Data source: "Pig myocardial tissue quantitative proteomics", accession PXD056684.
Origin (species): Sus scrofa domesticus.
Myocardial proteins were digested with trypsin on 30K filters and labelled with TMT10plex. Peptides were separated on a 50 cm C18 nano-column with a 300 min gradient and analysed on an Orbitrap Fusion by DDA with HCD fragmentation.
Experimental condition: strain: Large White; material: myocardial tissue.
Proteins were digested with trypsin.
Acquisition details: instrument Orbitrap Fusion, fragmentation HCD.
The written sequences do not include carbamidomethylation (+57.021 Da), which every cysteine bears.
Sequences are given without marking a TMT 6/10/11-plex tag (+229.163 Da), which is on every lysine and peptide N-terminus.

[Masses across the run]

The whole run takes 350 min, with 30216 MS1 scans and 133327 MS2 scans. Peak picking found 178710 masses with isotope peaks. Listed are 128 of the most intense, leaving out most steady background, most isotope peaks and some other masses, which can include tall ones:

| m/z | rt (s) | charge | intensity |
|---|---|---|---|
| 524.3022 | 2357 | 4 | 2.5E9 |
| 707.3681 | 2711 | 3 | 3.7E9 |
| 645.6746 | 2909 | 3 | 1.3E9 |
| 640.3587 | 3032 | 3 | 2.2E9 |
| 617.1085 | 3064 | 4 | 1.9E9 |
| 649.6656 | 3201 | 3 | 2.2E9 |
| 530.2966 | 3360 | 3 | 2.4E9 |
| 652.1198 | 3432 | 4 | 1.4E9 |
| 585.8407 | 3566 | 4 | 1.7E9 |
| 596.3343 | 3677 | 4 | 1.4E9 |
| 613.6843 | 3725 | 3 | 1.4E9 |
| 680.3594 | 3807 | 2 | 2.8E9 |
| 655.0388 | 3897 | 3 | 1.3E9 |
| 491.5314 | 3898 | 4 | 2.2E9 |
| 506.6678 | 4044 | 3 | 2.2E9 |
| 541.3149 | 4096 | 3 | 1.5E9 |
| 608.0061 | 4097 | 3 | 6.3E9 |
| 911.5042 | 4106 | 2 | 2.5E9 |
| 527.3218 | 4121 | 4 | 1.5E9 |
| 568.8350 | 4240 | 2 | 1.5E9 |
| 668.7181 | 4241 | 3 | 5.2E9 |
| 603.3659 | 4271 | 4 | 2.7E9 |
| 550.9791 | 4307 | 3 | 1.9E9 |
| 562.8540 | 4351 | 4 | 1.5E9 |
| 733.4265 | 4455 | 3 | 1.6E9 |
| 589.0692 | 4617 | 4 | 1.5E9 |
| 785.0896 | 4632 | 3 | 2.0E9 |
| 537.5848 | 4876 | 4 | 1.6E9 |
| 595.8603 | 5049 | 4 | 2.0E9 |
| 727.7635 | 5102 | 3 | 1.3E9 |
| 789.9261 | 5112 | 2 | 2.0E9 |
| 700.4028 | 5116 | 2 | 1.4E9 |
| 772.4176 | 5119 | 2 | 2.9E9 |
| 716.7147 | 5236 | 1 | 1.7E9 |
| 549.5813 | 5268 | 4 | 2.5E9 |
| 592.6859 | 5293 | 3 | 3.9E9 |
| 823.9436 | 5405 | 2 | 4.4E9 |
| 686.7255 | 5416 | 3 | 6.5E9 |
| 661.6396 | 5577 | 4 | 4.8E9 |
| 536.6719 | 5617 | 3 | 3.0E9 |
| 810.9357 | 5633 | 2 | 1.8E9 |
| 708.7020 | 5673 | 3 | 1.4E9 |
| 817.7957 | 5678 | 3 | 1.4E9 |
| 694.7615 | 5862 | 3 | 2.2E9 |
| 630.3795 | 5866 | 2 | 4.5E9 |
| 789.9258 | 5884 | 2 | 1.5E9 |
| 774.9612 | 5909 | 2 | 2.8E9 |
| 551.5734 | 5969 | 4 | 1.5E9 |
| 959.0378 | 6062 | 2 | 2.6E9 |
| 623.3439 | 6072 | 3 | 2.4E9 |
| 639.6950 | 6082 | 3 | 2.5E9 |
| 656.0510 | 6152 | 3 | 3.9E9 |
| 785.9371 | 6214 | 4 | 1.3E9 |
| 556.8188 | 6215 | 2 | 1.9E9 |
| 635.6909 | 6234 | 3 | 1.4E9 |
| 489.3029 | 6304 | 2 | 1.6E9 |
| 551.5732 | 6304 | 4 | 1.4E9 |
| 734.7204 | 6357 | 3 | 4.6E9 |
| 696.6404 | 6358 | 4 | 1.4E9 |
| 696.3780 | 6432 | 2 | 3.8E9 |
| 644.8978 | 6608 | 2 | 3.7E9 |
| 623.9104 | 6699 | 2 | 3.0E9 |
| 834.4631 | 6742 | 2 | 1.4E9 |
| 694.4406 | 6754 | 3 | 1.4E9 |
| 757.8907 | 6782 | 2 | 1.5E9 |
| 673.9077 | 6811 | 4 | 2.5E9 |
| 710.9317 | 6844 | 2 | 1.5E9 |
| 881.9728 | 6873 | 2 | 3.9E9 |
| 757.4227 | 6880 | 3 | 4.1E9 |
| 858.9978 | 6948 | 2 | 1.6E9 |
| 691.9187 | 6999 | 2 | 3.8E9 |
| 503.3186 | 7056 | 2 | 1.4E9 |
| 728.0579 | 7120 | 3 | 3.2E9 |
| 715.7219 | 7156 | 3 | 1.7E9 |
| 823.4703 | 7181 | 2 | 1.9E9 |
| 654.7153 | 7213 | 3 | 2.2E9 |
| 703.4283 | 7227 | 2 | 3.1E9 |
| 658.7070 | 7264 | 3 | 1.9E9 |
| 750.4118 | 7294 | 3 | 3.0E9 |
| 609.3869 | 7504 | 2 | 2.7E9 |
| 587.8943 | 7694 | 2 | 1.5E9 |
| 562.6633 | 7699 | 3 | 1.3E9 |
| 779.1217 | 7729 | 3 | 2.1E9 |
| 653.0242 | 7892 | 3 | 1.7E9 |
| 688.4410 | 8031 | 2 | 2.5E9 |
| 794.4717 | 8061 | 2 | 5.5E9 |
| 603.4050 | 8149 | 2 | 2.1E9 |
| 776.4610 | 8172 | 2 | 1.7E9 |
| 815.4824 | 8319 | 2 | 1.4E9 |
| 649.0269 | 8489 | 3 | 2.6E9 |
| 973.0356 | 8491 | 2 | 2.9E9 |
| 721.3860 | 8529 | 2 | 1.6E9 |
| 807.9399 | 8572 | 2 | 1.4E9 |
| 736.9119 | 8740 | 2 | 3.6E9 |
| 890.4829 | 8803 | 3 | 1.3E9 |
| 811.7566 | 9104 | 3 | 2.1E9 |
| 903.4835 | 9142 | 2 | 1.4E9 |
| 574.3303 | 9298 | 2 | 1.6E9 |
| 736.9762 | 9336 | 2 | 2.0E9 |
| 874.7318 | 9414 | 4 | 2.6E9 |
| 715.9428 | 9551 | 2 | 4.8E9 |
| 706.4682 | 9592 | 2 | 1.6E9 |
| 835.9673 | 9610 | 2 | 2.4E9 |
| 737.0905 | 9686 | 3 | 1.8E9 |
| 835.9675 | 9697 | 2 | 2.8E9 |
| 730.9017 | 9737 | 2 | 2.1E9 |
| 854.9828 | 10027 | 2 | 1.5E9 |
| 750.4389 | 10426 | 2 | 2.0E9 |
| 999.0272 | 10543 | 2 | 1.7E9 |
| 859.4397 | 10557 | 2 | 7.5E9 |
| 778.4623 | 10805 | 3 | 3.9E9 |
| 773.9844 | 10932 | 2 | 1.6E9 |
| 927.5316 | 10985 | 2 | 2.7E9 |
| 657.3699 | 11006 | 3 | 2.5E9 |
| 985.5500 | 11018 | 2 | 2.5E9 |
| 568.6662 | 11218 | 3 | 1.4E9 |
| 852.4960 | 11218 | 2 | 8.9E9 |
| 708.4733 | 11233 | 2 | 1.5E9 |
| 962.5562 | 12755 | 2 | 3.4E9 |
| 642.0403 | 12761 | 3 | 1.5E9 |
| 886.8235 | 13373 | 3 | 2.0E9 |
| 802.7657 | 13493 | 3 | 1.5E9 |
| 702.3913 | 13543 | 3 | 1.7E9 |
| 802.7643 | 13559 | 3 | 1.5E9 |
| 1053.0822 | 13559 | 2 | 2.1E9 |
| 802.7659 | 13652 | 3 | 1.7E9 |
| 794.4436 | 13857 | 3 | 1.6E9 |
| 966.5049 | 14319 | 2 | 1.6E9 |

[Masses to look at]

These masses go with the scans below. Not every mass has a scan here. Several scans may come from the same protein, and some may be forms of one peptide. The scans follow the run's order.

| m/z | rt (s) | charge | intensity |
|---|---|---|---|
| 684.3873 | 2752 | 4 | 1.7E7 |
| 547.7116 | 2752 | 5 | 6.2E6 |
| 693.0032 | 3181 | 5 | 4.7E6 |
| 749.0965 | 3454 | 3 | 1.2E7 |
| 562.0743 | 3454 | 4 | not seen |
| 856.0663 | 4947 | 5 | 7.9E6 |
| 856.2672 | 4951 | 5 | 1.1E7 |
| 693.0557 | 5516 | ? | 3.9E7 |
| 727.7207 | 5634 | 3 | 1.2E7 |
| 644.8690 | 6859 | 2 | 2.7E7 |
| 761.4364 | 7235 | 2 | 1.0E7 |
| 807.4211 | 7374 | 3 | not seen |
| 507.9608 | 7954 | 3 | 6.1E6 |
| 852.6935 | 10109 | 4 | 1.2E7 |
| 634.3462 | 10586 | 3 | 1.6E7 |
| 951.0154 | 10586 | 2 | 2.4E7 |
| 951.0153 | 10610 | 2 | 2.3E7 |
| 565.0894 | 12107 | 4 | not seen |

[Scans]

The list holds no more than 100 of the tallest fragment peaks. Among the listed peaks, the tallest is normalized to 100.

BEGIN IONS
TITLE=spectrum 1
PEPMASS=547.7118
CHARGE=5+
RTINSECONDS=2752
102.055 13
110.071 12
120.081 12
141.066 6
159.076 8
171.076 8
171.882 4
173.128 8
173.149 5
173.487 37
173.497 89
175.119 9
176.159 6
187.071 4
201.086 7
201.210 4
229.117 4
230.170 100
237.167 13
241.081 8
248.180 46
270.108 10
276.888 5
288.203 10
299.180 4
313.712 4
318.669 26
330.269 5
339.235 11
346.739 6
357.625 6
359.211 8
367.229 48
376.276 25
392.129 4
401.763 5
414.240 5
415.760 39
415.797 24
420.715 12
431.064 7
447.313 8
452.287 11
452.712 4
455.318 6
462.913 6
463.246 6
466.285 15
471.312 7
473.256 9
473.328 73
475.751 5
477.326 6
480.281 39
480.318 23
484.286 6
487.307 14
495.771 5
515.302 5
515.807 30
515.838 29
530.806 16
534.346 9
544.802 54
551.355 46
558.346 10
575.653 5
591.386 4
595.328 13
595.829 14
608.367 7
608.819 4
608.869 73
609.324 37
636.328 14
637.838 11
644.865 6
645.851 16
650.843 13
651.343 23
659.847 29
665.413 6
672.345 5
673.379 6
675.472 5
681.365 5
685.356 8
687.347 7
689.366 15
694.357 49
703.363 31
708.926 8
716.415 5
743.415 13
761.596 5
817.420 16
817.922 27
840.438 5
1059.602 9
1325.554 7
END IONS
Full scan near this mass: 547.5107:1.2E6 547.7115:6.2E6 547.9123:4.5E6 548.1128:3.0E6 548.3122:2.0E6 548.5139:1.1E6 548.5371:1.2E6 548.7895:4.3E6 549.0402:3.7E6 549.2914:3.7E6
Annotation: 376.276 -> y1 | 473.328 -> y2 | 237.167 -> y2 2+ | 415.797 -> y3 2+ | 480.318 -> y4 2+ | 515.838 -> y5 2+ | 551.355 -> y6 2+ | 608.869 -> y7 2+ | 665.413 -> y8 2+ | 708.926 -> y9 2+ | 359.211 -> b1 | 473.256 -> b2 | 415.760 -> b3 2+ | 480.281 -> b4 2+ | 544.802 -> b5 2+ | 609.324 -> b6 2+ | 659.847 -> b7 2+ | 703.363 -> b8 2+ | 817.420 -> b10 2+ | 455.318 -> y2-H2O | 471.312 -> y4-H2O 2+ | 650.843 -> b7-H2O 2+ | 694.357 -> b8-H2O 2+ | 159.076 -> int DA-CO | 187.071 -> int DA | 201.086 -> int AE | 229.117 -> int ID | 487.307 -> int KE | 558.346 -> int AEK | 102.055 -> E immonium | 230.170 -> cleaved tag | 817.922 -> b10 2+ isotope
Possible sequences:
* ENKEEETSIDAAEKPK - 99%

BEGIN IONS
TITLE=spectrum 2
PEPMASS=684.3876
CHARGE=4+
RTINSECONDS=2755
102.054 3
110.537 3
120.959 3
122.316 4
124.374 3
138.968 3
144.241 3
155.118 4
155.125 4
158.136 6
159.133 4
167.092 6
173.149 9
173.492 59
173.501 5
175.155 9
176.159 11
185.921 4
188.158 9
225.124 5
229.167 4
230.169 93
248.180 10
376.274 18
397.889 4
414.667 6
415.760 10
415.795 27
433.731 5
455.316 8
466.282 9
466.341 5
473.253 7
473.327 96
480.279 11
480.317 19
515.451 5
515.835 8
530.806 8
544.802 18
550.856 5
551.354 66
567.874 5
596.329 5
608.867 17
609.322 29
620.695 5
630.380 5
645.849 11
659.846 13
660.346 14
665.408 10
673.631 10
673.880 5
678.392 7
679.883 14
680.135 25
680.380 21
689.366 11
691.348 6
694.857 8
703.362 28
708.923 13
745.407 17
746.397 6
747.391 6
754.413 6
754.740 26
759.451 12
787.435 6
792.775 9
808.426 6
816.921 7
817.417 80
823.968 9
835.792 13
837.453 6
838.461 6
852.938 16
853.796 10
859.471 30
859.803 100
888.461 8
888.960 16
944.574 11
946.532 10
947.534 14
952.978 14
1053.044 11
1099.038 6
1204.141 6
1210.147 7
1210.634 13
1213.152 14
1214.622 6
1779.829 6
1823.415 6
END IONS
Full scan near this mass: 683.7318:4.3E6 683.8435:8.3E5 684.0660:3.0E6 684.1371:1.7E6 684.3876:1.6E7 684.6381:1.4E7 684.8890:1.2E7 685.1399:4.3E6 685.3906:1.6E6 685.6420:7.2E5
Same neutral mass as scan 1, at another charge and at about the same time. The peaks in common include scan 1's y2, y3 2+, y4 2+, y5 2+, y6 2+, y7 2+, y8 2+ and y9 2+.
Annotation: 376.274 -> y1 | 473.327 -> y2 | 415.795 -> y3 2+ | 480.317 -> y4 2+ | 515.835 -> y5 2+ | 551.354 -> y6 2+ | 608.867 -> y7 2+ | 665.408 -> y8 2+ | 708.923 -> y9 2+ | 759.451 -> y10 2+ | 823.968 -> y11 2+ | 792.775 -> y15 3+ | 473.253 -> b2 | 415.760 -> b3 2+ | 480.279 -> b4 2+ | 544.802 -> b5 2+ | 609.322 -> b6 2+ | 659.846 -> b7 2+ | 703.362 -> b8 2+ | 817.417 -> b10 2+ | 852.938 -> b11 2+ | 888.461 -> b12 2+ | 952.978 -> b13 2+ | 754.740 -> b14 3+ | 455.316 -> y2-H2O | 679.883 -> precursor-H2O 4+ | 680.135 -> precursor-NH3 4+ | 102.054 -> E immonium | 230.169 -> cleaved tag | 660.346 -> b7 2+ isotope | 680.380 -> precursor-NH3 4+ isotope | 888.960 -> b12 2+ isotope
Possible sequences:
* ENKEEETSIDAAEKPK - 99%

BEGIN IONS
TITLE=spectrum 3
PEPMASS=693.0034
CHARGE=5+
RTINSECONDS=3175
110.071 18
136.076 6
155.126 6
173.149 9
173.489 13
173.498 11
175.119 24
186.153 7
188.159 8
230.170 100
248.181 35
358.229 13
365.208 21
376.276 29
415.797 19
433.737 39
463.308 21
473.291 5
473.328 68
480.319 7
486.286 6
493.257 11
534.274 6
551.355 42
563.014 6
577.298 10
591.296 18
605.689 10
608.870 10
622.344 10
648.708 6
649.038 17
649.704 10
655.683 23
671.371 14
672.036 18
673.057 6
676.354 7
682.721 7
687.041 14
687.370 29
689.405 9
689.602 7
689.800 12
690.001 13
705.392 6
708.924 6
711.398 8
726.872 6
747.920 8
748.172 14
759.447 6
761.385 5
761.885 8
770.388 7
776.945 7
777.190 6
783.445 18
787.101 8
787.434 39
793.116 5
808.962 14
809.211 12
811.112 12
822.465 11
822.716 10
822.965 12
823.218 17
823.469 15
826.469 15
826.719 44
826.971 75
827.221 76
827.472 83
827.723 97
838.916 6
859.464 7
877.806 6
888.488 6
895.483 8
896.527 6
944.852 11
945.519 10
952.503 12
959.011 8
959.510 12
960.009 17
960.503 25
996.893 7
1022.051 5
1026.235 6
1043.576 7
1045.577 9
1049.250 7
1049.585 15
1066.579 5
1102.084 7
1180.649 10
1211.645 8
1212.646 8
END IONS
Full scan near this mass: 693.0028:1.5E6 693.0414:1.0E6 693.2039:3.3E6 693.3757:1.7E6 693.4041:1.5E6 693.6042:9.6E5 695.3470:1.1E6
Relative to scan 1, this peptide measures about 726.46 Da heavier. The peaks in common include that scan's y1, y2, y3 2+, y4 2+, y6 2+, y7 2+ and y9 2+. Shifted by that mass, divided by the ion's charge: scan 1's b10 2+ to 1180.649 (b14 2+ here).
Annotation: 376.276 -> y1 | 473.328 -> y2 | 415.797 -> y3 2+ | 480.319 -> y4 2+ | 551.355 -> y6 2+ | 608.870 -> y7 2+ | 708.924 -> y9 2+ | 759.447 -> y10 2+ | 888.488 -> y12 2+ | 358.229 -> b1 | 486.286 -> b2 | 605.689 -> b9 3+ | 648.708 -> b10 3+ | 711.398 -> b12 3+ | 1180.649 -> b14 2+ | 787.434 -> b14 3+ | 811.112 -> b15 3+ | 877.806 -> b17 3+ | 996.893 -> b18 3+ | 689.405 -> precursor-H2O 5+ | 689.602 -> precursor-NH3 5+ | 230.170 -> cleaved tag | 689.800 -> precursor-NH3 5+ isotope | 690.001 -> precursor-NH3 5+ 2nd isotope
Possible sequences:
* QQIKENKEEETSIDAAEKPK - 99%

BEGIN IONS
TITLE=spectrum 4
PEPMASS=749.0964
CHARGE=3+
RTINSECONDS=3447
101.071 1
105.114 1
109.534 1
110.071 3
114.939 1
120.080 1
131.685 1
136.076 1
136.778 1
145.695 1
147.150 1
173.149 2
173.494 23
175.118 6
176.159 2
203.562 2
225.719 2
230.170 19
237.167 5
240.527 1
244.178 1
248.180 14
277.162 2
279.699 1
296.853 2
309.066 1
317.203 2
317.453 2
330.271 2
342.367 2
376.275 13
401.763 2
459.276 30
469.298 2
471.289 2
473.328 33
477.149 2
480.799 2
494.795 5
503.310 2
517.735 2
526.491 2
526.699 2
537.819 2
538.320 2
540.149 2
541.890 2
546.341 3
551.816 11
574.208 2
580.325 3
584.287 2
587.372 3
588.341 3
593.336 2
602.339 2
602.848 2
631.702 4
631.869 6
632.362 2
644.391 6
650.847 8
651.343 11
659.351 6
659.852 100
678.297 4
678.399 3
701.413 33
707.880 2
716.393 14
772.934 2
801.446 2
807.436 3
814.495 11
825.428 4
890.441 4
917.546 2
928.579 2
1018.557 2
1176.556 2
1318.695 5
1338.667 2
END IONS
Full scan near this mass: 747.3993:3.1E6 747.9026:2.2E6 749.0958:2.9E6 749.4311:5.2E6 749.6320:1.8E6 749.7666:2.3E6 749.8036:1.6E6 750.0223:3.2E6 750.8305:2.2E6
Annotation: 376.275 -> y1 | 473.328 -> y2 | 237.167 -> y2 2+ | 587.372 -> y3 | 644.391 -> y4 | 701.413 -> y5 | 814.495 -> y6 | 401.763 -> b4 2+ | 917.546 -> b5 | 459.276 -> b5 2+ | 494.795 -> b6 2+ | 551.816 -> b7 2+ | 602.339 -> b8 2+ | 1318.695 -> b9 | 659.852 -> b9 2+ | 716.393 -> b10 2+ | 772.934 -> b11 2+ | 801.446 -> b12 2+ | 593.336 -> b8-H2O 2+ | 650.847 -> b9-H2O 2+ | 651.343 -> b9-NH3 2+ | 707.880 -> b10-NH3 2+ | 230.170 -> cleaved tag
Possible sequences:
* KGASDANTDLIGGNPK - 99%

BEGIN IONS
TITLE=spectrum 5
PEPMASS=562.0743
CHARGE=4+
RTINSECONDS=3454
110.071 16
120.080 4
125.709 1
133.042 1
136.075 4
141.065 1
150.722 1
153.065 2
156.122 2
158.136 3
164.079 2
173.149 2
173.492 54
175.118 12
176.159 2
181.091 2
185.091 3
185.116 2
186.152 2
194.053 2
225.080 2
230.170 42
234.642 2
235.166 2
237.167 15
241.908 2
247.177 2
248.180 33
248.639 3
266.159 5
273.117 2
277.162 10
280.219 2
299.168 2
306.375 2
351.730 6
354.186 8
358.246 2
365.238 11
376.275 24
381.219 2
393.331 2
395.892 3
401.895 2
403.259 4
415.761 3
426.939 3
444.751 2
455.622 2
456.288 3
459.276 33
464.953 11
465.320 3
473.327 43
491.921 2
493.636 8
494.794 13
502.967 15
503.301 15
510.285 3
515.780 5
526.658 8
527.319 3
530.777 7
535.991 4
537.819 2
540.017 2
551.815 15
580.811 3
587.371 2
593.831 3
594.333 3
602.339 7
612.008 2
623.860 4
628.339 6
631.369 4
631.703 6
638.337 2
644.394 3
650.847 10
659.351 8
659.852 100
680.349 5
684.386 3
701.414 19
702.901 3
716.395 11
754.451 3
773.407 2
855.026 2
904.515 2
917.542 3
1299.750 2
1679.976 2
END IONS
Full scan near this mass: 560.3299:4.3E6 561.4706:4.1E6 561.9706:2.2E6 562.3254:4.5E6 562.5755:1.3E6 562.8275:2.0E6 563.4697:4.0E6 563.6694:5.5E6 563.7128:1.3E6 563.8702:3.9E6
Same neutral mass as scan 4, at another charge and at about the same time. Recurring here: that scan's b9 2+, b10 2+, y1, y2, y2 2+, y3, y4 and y5.
Annotation: 376.275 -> y1 | 473.327 -> y2 | 237.167 -> y2 2+ | 587.371 -> y3 | 644.394 -> y4 | 701.414 -> y5 | 358.246 -> b3 2+ | 917.542 -> b5 | 459.276 -> b5 2+ | 494.794 -> b6 2+ | 551.815 -> b7 2+ | 602.339 -> b8 2+ | 659.852 -> b9 2+ | 716.395 -> b10 2+ | 684.386 -> y5-NH3 | 593.831 -> b8-NH3 2+ | 650.847 -> b9-H2O 2+ | 230.170 -> cleaved tag | 594.333 -> b8-NH3 2+ isotope
Possible sequences:
* KGASDANTDLIGGNPK - 99%

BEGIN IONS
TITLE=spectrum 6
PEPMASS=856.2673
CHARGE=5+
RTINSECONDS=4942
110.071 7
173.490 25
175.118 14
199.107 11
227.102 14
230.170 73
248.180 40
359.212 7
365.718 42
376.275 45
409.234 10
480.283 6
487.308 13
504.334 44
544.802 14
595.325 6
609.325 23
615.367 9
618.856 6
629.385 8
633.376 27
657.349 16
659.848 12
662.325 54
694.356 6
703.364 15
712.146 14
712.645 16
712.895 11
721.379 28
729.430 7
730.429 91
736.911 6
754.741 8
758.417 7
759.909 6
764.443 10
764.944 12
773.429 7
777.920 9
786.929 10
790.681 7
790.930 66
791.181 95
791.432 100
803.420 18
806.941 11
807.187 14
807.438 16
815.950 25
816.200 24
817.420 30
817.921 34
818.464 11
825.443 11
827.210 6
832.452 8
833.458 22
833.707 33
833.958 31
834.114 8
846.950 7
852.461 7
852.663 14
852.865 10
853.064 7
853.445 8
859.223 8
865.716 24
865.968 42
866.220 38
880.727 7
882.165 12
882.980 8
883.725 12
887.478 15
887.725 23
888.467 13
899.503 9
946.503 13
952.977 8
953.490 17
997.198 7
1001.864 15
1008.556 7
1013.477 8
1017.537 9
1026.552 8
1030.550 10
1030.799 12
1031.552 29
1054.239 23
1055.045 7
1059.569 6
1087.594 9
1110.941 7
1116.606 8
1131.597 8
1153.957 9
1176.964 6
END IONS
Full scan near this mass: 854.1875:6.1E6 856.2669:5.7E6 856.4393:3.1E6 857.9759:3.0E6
Annotation: 376.275 -> y1 | 504.334 -> y2 | 633.376 -> y3 | 730.429 -> y4 | 365.718 -> y4 2+ | 409.234 -> y5 2+ | 946.503 -> y6 | 1017.537 -> y7 | 1116.606 -> y8 | 359.212 -> b1 | 480.283 -> b4 2+ | 544.802 -> b5 2+ | 609.325 -> b6 2+ | 659.848 -> b7 2+ | 703.364 -> b8 2+ | 759.909 -> b9 2+ | 817.420 -> b10 2+ | 952.977 -> b13 2+ | 1131.597 -> b14 2+ | 754.741 -> b14 3+ | 1054.239 -> b20 3+ | 1110.941 -> b22 3+ | 1153.957 -> b23 3+ | 487.308 -> y2-NH3 | 615.367 -> y3-H2O | 694.356 -> b8-H2O 2+ | 852.461 -> precursor-H2O 5+ | 852.663 -> precursor-NH3 5+ | 629.385 -> int AAEK | 899.503 -> int PKEVTD | 230.170 -> cleaved tag | 817.921 -> b10 2+ isotope | 852.865 -> precursor-NH3 5+ isotope | 853.064 -> precursor-NH3 5+ 2nd isotope
Possible sequences:
* ENKEEETSIDAAEKPKEVTDVAESPEQK isolated at M+1 - 99%

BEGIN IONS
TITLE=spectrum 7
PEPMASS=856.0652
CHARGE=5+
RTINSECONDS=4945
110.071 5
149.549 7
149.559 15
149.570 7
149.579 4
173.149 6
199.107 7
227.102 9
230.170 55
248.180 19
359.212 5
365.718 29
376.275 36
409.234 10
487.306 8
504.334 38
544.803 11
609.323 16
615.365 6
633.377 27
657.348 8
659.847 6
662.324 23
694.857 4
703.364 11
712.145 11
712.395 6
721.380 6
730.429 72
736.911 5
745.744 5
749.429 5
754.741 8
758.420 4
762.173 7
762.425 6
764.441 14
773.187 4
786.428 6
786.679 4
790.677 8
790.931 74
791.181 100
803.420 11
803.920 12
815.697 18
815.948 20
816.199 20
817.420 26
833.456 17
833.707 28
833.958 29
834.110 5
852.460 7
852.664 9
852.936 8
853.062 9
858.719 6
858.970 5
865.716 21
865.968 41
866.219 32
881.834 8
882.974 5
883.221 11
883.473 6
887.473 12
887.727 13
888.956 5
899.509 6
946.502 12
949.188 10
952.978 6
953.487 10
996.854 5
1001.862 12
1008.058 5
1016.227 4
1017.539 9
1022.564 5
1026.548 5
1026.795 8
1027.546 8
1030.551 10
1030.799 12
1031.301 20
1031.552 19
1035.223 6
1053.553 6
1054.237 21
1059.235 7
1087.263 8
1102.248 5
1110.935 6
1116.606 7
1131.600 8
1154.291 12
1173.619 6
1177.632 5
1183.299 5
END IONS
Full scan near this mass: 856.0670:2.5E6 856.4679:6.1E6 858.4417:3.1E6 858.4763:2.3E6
Relative to scan 1, this peptide measures about 1541.77 Da heavier. Shared peaks include that scan's b1, b5 2+, b6 2+, b7 2+, b8 2+, b10 2+ and y1. Moved by the same mass, divided by the ion's charge: that scan's y2 2+ to 1008.058 (y14 2+ here).
Annotation: 376.275 -> y1 | 504.334 -> y2 | 633.377 -> y3 | 730.429 -> y4 | 365.718 -> y4 2+ | 409.234 -> y5 2+ | 946.502 -> y6 | 1017.539 -> y7 | 1116.606 -> y8 | 1008.058 -> y14 2+ | 881.834 -> y18 3+ | 359.212 -> b1 | 544.803 -> b5 2+ | 609.323 -> b6 2+ | 659.847 -> b7 2+ | 703.364 -> b8 2+ | 817.420 -> b10 2+ | 852.936 -> b11 2+ | 952.978 -> b13 2+ | 1131.600 -> b14 2+ | 754.741 -> b14 3+ | 949.188 -> b17 3+ | 1054.237 -> b20 3+ | 1087.263 -> b21 3+ | 1110.935 -> b22 3+ | 487.306 -> y2-NH3 | 615.365 -> y3-H2O | 694.857 -> b8-NH3 2+ | 852.460 -> precursor-H2O 5+ | 852.664 -> precursor-NH3 5+ | 899.509 -> int PKEVTD | 230.170 -> cleaved tag | 953.487 -> b13 2+ isotope
Possible sequences:
* ENKEEETSIDAAEKPKEVTDVAESPEQK - 99%

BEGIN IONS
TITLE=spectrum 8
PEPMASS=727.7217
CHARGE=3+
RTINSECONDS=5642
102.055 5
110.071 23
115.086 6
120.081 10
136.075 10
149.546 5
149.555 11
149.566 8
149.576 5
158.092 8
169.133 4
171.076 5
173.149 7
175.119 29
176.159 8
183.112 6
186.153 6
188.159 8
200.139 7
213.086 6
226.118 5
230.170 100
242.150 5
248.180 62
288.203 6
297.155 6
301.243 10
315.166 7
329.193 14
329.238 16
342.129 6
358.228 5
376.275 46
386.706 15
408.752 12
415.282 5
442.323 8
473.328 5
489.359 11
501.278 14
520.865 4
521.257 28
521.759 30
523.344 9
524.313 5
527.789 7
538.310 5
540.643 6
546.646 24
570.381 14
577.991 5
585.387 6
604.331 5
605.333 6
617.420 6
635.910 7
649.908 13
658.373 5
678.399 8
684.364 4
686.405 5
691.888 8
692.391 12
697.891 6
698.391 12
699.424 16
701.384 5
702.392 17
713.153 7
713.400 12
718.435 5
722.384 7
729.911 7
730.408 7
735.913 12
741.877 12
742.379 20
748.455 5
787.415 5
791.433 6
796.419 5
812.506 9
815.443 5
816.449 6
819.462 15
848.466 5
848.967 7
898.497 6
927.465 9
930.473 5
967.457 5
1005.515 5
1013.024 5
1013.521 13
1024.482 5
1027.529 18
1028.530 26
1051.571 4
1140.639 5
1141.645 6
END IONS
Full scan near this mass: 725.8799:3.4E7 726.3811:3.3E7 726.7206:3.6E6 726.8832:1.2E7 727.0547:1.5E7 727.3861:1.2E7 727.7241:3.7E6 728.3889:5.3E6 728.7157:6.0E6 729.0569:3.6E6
Annotation: 175.119 -> y1 | 501.278 -> y5 | 329.193 -> y6 2+ | 386.706 -> y7 2+ | 521.257 -> y10 2+ | 329.238 -> b1 | 442.323 -> b2 | 570.381 -> b3 | 699.424 -> b4 | 812.506 -> b5 | 1140.639 -> b8 | 158.092 -> y1-NH3 | 967.457 -> y9-NH3 | 1024.482 -> y10-NH3 | 301.243 -> a1 | 102.055 -> E immonium | 230.170 -> cleaved tag | 521.759 -> y10 2+ isotope | 1141.645 -> b8 isotope
Possible sequences:
* VLQELVNDGPDDRPAGTR - 99%

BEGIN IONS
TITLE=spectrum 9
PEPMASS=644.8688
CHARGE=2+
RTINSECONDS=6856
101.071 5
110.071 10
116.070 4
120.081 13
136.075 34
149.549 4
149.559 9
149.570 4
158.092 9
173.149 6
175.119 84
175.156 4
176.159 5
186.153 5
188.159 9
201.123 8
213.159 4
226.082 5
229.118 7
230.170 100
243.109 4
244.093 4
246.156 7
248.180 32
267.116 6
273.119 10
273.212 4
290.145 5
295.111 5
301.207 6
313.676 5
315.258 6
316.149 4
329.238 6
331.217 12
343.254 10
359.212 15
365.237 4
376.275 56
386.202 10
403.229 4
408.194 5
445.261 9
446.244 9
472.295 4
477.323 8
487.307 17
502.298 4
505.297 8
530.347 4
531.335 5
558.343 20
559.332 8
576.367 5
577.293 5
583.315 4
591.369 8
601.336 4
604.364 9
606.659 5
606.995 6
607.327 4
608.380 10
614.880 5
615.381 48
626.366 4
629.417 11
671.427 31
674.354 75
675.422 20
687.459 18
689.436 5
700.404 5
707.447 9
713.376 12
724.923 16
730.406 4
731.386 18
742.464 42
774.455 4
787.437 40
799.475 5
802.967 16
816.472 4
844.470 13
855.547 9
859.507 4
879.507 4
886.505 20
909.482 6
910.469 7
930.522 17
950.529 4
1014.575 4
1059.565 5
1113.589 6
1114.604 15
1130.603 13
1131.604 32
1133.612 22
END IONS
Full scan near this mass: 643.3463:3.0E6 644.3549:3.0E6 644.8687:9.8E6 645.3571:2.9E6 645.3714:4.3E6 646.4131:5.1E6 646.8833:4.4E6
Annotation: 175.119 -> y1 | 290.145 -> y2 | 403.229 -> y3 | 502.298 -> y4 | 615.381 -> y5 | 730.406 -> y6 | 930.522 -> y8 | 359.212 -> b1 | 446.244 -> b2 | 559.332 -> b3 | 674.354 -> b4 | 787.437 -> b5 | 886.505 -> b6 | 158.092 -> y1-NH3 | 273.119 -> y2-NH3 | 386.202 -> y3-NH3 | 713.376 -> y6-NH3 | 331.217 -> a1 | 531.335 -> a3 | 316.149 -> int SID | 230.170 -> cleaved tag
Possible sequences:
* ESIDLVLDR - 99%

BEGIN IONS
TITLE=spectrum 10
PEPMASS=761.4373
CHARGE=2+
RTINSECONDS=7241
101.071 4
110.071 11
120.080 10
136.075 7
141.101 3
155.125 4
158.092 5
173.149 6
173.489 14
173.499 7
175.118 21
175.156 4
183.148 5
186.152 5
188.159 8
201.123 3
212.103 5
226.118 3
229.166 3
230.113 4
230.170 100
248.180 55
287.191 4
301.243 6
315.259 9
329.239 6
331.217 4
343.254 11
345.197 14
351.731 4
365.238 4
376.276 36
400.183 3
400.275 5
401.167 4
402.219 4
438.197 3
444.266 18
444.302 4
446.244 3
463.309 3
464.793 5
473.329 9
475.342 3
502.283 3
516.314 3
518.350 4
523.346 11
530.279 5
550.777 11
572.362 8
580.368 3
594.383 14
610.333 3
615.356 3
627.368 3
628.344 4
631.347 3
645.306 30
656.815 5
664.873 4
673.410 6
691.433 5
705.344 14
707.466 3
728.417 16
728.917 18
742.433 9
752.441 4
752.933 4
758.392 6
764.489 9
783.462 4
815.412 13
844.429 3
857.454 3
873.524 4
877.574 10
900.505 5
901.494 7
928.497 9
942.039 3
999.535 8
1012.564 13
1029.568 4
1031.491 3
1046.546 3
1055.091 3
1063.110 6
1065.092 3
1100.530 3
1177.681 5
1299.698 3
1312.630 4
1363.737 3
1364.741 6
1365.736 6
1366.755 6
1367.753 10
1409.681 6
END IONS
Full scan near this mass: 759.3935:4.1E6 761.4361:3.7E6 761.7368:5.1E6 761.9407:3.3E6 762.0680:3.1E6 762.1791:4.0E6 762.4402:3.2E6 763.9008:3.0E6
Annotation: 376.276 -> y1 | 523.346 -> y2 | 594.383 -> y3 | 707.466 -> y4 | 764.489 -> y5 | 877.574 -> y6 | 1177.681 -> y9 | 345.197 -> b1 | 402.219 -> b2 | 530.279 -> b3 | 645.306 -> b4 | 758.392 -> b5 | 815.412 -> b6 | 928.497 -> b7 | 999.535 -> b8 | 502.283 -> a3 | 900.505 -> a7 | 752.441 -> precursor-H2O 2+ | 752.933 -> precursor-NH3 2+ | 101.071 -> Q immonium | 120.080 -> F immonium | 230.170 -> cleaved tag
Possible sequences:
* N(deam)GQDLGIAFK - 99%

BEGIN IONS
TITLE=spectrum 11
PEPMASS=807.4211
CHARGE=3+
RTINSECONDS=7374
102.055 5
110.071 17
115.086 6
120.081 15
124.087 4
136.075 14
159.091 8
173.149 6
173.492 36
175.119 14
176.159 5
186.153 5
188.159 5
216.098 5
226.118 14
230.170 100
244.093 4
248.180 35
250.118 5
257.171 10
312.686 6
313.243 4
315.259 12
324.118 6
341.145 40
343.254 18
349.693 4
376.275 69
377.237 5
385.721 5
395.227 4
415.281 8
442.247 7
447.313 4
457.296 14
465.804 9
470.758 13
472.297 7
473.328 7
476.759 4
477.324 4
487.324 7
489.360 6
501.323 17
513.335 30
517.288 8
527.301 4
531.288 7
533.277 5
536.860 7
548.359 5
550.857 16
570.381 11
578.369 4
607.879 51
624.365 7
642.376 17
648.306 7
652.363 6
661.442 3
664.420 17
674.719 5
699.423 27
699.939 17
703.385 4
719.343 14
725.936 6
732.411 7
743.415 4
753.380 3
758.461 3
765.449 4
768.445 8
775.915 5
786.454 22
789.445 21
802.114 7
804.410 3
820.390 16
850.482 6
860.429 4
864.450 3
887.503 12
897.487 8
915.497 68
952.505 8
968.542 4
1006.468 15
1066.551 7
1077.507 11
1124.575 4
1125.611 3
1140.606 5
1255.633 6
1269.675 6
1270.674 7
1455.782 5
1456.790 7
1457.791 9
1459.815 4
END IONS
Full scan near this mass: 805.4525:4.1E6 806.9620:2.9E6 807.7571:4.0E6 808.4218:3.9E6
Annotation: 376.275 -> y1 | 513.335 -> y2 | 257.171 -> y2 2+ | 642.376 -> y3 | 789.445 -> y4 | 395.227 -> y4 2+ | 952.505 -> y5 | 476.759 -> y5 2+ | 1066.551 -> y6 | 753.380 -> y10 2+ | 343.254 -> b1 | 457.296 -> b2 | 570.381 -> b3 | 699.423 -> b4 | 786.454 -> b5 | 915.497 -> b6 | 1140.606 -> b8 | 1255.633 -> b9 | 624.365 -> y3-H2O | 312.686 -> y3-H2O 2+ | 768.445 -> b5-H2O | 897.487 -> b6-H2O | 315.259 -> a1 | 758.461 -> a5 | 887.503 -> a6 | 341.145 -> int PQD | 102.055 -> E immonium | 110.071 -> H immonium | 120.081 -> F immonium | 136.075 -> Y immonium | 230.170 -> cleaved tag
Possible sequences:
* INLESEPQDVNYFEHK - 99%
Probably co-isolated: IETACFATIK (2+, m/z 806.46): 472.297 -> b2 | 489.360 -> y2 | 661.442 -> y4 | 804.410 -> b5 | 968.542 -> y6 | 1269.675 -> y9

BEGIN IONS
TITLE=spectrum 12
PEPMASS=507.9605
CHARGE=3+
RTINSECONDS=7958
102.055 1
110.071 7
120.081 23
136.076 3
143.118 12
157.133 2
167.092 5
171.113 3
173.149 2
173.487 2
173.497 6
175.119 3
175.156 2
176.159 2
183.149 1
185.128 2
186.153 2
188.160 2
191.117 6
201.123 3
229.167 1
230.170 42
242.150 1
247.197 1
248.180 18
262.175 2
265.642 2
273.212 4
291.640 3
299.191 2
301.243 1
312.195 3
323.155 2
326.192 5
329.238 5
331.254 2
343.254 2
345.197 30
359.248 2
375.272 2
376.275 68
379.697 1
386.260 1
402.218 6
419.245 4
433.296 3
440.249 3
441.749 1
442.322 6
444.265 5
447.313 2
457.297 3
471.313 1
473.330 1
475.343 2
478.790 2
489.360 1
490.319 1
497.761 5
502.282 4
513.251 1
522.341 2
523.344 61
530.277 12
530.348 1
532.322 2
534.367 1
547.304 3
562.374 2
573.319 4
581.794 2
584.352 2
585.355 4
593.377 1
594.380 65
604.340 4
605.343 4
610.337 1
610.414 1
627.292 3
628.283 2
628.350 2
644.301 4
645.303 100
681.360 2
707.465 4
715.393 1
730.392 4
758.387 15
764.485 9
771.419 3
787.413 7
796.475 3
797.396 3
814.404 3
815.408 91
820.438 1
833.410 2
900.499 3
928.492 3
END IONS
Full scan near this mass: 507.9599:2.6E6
Same neutral mass as scan 10, in a different charge state, but 12 min later. Recurring here: scan 10's b5, b6, b7, y1, y2, y3, y4 and y5.
Annotation: 376.275 -> y1 | 523.344 -> y2 | 262.175 -> y2 2+ | 594.380 -> y3 | 707.465 -> y4 | 764.485 -> y5 | 345.197 -> b1 | 402.218 -> b2 | 530.277 -> b3 | 645.303 -> b4 | 758.387 -> b5 | 815.408 -> b6 | 928.492 -> b7 | 359.248 -> y1-NH3 | 513.251 -> b3-NH3 | 627.292 -> b4-H2O | 628.283 -> b4-NH3 | 797.396 -> b6-H2O | 730.392 -> a5 | 787.413 -> a6 | 900.499 -> a7 | 502.282 -> precursor-NH3 3+ | 143.118 -> int LG-CO | 157.133 -> int IA-CO | 171.113 -> int LG | 185.128 -> int IA | 242.150 -> int GIA | 120.081 -> F immonium | 230.170 -> cleaved tag
Possible sequences:
* N(deam)GQDLGIAFK - 99%

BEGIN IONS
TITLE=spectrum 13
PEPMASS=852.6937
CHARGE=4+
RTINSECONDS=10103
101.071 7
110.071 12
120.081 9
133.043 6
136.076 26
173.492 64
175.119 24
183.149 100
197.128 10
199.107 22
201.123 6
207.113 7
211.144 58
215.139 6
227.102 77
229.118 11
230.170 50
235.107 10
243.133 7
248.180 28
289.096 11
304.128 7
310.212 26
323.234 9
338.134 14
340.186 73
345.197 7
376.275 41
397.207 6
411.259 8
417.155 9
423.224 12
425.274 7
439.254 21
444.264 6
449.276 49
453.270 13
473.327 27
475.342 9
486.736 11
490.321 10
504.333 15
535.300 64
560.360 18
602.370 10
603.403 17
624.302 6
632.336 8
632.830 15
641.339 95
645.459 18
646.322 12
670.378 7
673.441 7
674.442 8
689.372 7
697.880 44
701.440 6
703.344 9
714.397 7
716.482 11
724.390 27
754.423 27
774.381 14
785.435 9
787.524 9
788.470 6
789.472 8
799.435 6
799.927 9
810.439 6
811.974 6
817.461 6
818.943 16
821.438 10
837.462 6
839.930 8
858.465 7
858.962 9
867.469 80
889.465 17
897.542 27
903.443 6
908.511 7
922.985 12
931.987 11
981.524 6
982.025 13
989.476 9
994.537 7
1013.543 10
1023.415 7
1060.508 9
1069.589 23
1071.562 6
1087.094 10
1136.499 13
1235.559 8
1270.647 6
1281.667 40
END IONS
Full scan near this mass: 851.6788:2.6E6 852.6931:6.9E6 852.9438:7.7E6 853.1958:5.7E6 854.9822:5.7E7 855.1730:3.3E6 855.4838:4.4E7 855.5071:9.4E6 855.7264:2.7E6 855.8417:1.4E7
Annotation: no assignments
Possible sequences: no peptide assigned

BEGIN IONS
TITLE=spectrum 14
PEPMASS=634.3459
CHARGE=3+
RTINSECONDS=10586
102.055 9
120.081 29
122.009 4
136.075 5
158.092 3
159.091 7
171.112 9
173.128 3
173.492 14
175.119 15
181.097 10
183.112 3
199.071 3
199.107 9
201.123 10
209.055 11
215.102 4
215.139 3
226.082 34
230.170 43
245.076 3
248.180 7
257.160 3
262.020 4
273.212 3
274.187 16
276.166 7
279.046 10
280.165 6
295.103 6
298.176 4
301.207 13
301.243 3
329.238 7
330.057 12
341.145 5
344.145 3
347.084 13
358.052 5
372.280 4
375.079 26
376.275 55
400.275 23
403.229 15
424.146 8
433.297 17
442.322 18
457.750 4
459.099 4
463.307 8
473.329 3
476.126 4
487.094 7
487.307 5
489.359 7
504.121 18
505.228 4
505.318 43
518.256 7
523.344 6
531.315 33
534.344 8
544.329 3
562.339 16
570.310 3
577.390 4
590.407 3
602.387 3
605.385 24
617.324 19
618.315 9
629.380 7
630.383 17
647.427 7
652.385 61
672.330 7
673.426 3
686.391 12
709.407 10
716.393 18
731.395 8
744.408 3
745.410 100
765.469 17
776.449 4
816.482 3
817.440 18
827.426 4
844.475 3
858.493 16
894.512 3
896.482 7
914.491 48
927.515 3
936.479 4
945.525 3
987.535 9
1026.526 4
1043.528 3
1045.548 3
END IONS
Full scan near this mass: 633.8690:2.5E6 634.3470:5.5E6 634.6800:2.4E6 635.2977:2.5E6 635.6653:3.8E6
Annotation: 175.119 -> y1 | 274.187 -> y2 | 403.229 -> y3 | 518.256 -> y4 | 617.324 -> y5 | 716.393 -> y6 | 817.440 -> y7 | 914.491 -> y8 | 457.750 -> y8 2+ | 1043.528 -> y9 | 301.207 -> b1 | 400.275 -> b2 | 531.315 -> b3 | 630.383 -> b4 | 745.410 -> b5 | 858.493 -> b6 | 987.535 -> b7 | 158.092 -> y1-NH3 | 257.160 -> y2-NH3 | 896.482 -> y8-H2O | 273.212 -> a1 | 372.280 -> a2 | 602.387 -> a4 | 280.165 -> int PTV-H2O | 298.176 -> int PTV | 344.145 -> int VDE | 102.055 -> E immonium | 230.170 -> cleaved tag
Possible sequences:
* AVMVDLEPTVVDEVR - 99%

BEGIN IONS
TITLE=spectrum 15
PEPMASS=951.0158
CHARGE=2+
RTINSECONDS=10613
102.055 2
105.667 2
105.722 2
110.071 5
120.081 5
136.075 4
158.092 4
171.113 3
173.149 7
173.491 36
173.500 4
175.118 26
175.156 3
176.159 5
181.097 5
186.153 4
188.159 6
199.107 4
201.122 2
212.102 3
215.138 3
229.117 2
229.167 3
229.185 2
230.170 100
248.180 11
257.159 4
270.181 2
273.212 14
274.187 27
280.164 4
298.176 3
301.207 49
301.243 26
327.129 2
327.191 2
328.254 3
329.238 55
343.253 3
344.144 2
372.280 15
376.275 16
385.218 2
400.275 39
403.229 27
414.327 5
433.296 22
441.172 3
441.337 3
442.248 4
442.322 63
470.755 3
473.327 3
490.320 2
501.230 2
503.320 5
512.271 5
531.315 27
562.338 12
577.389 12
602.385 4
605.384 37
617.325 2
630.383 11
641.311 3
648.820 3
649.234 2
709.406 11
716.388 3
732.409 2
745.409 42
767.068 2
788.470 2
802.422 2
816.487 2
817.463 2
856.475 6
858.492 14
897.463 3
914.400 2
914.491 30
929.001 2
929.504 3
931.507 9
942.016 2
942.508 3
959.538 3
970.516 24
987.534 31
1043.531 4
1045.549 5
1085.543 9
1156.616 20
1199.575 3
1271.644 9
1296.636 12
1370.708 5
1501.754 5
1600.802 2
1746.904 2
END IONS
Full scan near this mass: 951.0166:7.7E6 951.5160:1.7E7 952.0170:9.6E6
Same neutral mass as scan 14, at another charge and at about the same time. Recurring here: scan 14's b7, y1, y2, y3, y5, y6, y8 and y9.
Annotation: 175.118 -> y1 | 274.187 -> y2 | 403.229 -> y3 | 617.325 -> y5 | 716.388 -> y6 | 914.491 -> y8 | 1043.531 -> y9 | 1156.616 -> y10 | 1271.644 -> y11 | 1370.708 -> y12 | 1501.754 -> y13 | 301.207 -> b1 | 400.275 -> b2 | 531.315 -> b3 | 630.383 -> b4 | 745.409 -> b5 | 858.492 -> b6 | 987.534 -> b7 | 158.092 -> y1-NH3 | 257.159 -> y2-NH3 | 385.218 -> y3-H2O | 501.230 -> y4-NH3 | 897.463 -> y8-NH3 | 273.212 -> a1 | 372.280 -> a2 | 503.320 -> a3 | 602.385 -> a4 | 959.538 -> a7 | 942.016 -> precursor-H2O 2+ | 942.508 -> precursor-NH3 2+ | 171.113 -> int PT-CO | 181.097 -> int PT-H2O | 199.107 -> int PT | 201.122 -> int TV | 229.117 -> int DL | 280.164 -> int PTV-H2O | 298.176 -> int PTV | 344.144 -> int VDE | 512.271 -> int PTVVD | 641.311 -> int PTVVDE | 102.055 -> E immonium | 230.170 -> cleaved tag
Possible sequences:
* AVMVDLEPTVVDEVR - 99%

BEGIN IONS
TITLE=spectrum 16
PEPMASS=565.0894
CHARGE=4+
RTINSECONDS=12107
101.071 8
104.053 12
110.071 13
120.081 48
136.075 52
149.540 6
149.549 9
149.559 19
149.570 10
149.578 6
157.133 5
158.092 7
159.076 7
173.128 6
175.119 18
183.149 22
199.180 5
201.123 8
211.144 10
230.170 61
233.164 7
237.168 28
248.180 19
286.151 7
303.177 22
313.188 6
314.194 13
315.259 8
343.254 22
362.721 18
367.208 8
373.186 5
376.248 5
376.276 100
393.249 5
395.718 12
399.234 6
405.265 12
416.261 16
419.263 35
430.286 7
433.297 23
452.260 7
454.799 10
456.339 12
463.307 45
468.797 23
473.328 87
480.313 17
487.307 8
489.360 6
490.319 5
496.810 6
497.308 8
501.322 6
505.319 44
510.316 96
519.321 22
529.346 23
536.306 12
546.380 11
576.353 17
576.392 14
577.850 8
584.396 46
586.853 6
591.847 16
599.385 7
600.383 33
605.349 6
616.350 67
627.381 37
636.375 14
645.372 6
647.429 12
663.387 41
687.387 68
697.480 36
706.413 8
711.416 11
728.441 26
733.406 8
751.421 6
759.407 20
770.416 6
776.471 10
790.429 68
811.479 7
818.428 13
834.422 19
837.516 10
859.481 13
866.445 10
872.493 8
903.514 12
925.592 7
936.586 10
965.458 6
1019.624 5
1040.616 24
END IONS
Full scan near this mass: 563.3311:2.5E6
Annotation: 376.276 -> y1 | 505.319 -> y2 | 576.353 -> y3 | 663.387 -> y4 | 776.471 -> y5 | 343.254 -> b1 | 480.313 -> b2 | 627.381 -> b3 | 314.194 -> b3 2+ | 362.721 -> b4 2+ | 837.516 -> b5 | 419.263 -> b5 2+ | 936.586 -> b6 | 468.797 -> b6 2+ | 519.321 -> b7 2+ | 636.375 -> b9 2+ | 487.307 -> y2-H2O | 645.372 -> y4-H2O | 1040.616 -> y8-NH3 | 1019.624 -> b7-H2O | 510.316 -> b7-H2O 2+ | 591.847 -> b8-H2O 2+ | 315.259 -> a1 | 599.385 -> a3 | 110.071 -> H immonium | 120.081 -> F immonium | 136.075 -> Y immonium | 230.170 -> cleaved tag
Possible sequences:
* IHFPLVTYAPIISAEK - 99%

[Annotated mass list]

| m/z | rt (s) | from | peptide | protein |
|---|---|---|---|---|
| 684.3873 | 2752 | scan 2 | ENKEEETSIDAAEKPK | SMCT1 |
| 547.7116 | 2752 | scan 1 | ENKEEETSIDAAEKPK | SMCT1 |
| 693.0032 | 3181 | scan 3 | QQIKENKEEETSIDAAEKPK | SMCT1 |
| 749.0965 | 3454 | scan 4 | KGASDANTDLIGGNPK | SMCT1 |
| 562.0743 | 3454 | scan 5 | KGASDANTDLIGGNPK | SMCT1 |
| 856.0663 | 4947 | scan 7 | ENKEEETSIDAAEKPKEVTDVAESPEQK | SMCT1 |
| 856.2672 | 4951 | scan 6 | ENKEEETSIDAAEKPKEVTDVAESPEQK isolated at M+1 | SMCT1 |
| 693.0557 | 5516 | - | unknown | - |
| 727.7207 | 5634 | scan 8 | VLQELVNDGPDDRPAGTR | PDLIM3 |
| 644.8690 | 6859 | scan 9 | ESIDLVLDR | a variant or close relative of TUBA1B |
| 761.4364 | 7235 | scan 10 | N(deam)GQDLGIAFK | Heterogeneous nuclear ribonucleoprotein U (A0A4X1T3W7) |
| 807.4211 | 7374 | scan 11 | INLESEPQDVNYFEHK | PDLIM3 |
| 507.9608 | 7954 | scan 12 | N(deam)GQDLGIAFK | Heterogeneous nuclear ribonucleoprotein U (A0A4X1T3W7) |
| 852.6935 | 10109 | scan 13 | unknown | - |
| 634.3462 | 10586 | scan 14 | AVMVDLEPTVVDEVR | a variant or close relative of TUBA1B |
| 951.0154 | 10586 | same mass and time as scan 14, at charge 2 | AVMVDLEPTVVDEVR | a variant or close relative of TUBA1B |
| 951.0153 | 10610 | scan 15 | AVMVDLEPTVVDEVR | a variant or close relative of TUBA1B |
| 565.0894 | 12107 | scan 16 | IHFPLVTYAPIISAEK | a variant or close relative of TUBA1B |

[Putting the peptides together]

- Scans 1, 2, 3, 4, 5, 6 and 7: 4 peptides of Monocarboxylate transporter 1 (SMCT1, B2CZF5). These scans cover residues 224-239 and 457-488 of its 501 residues.
- Scans 8 and 11: 2 peptides of PDZ and LIM domain protein 3 (PDLIM3, Q6QGC0). These scans cover residues 103-118 and 256-273 of its 365 residues.
- Scans 9, 14, 15 and 16: 3 peptides of Tubulin alpha-1B chain (TUBA1B, Q2XVP4) or of its close relatives.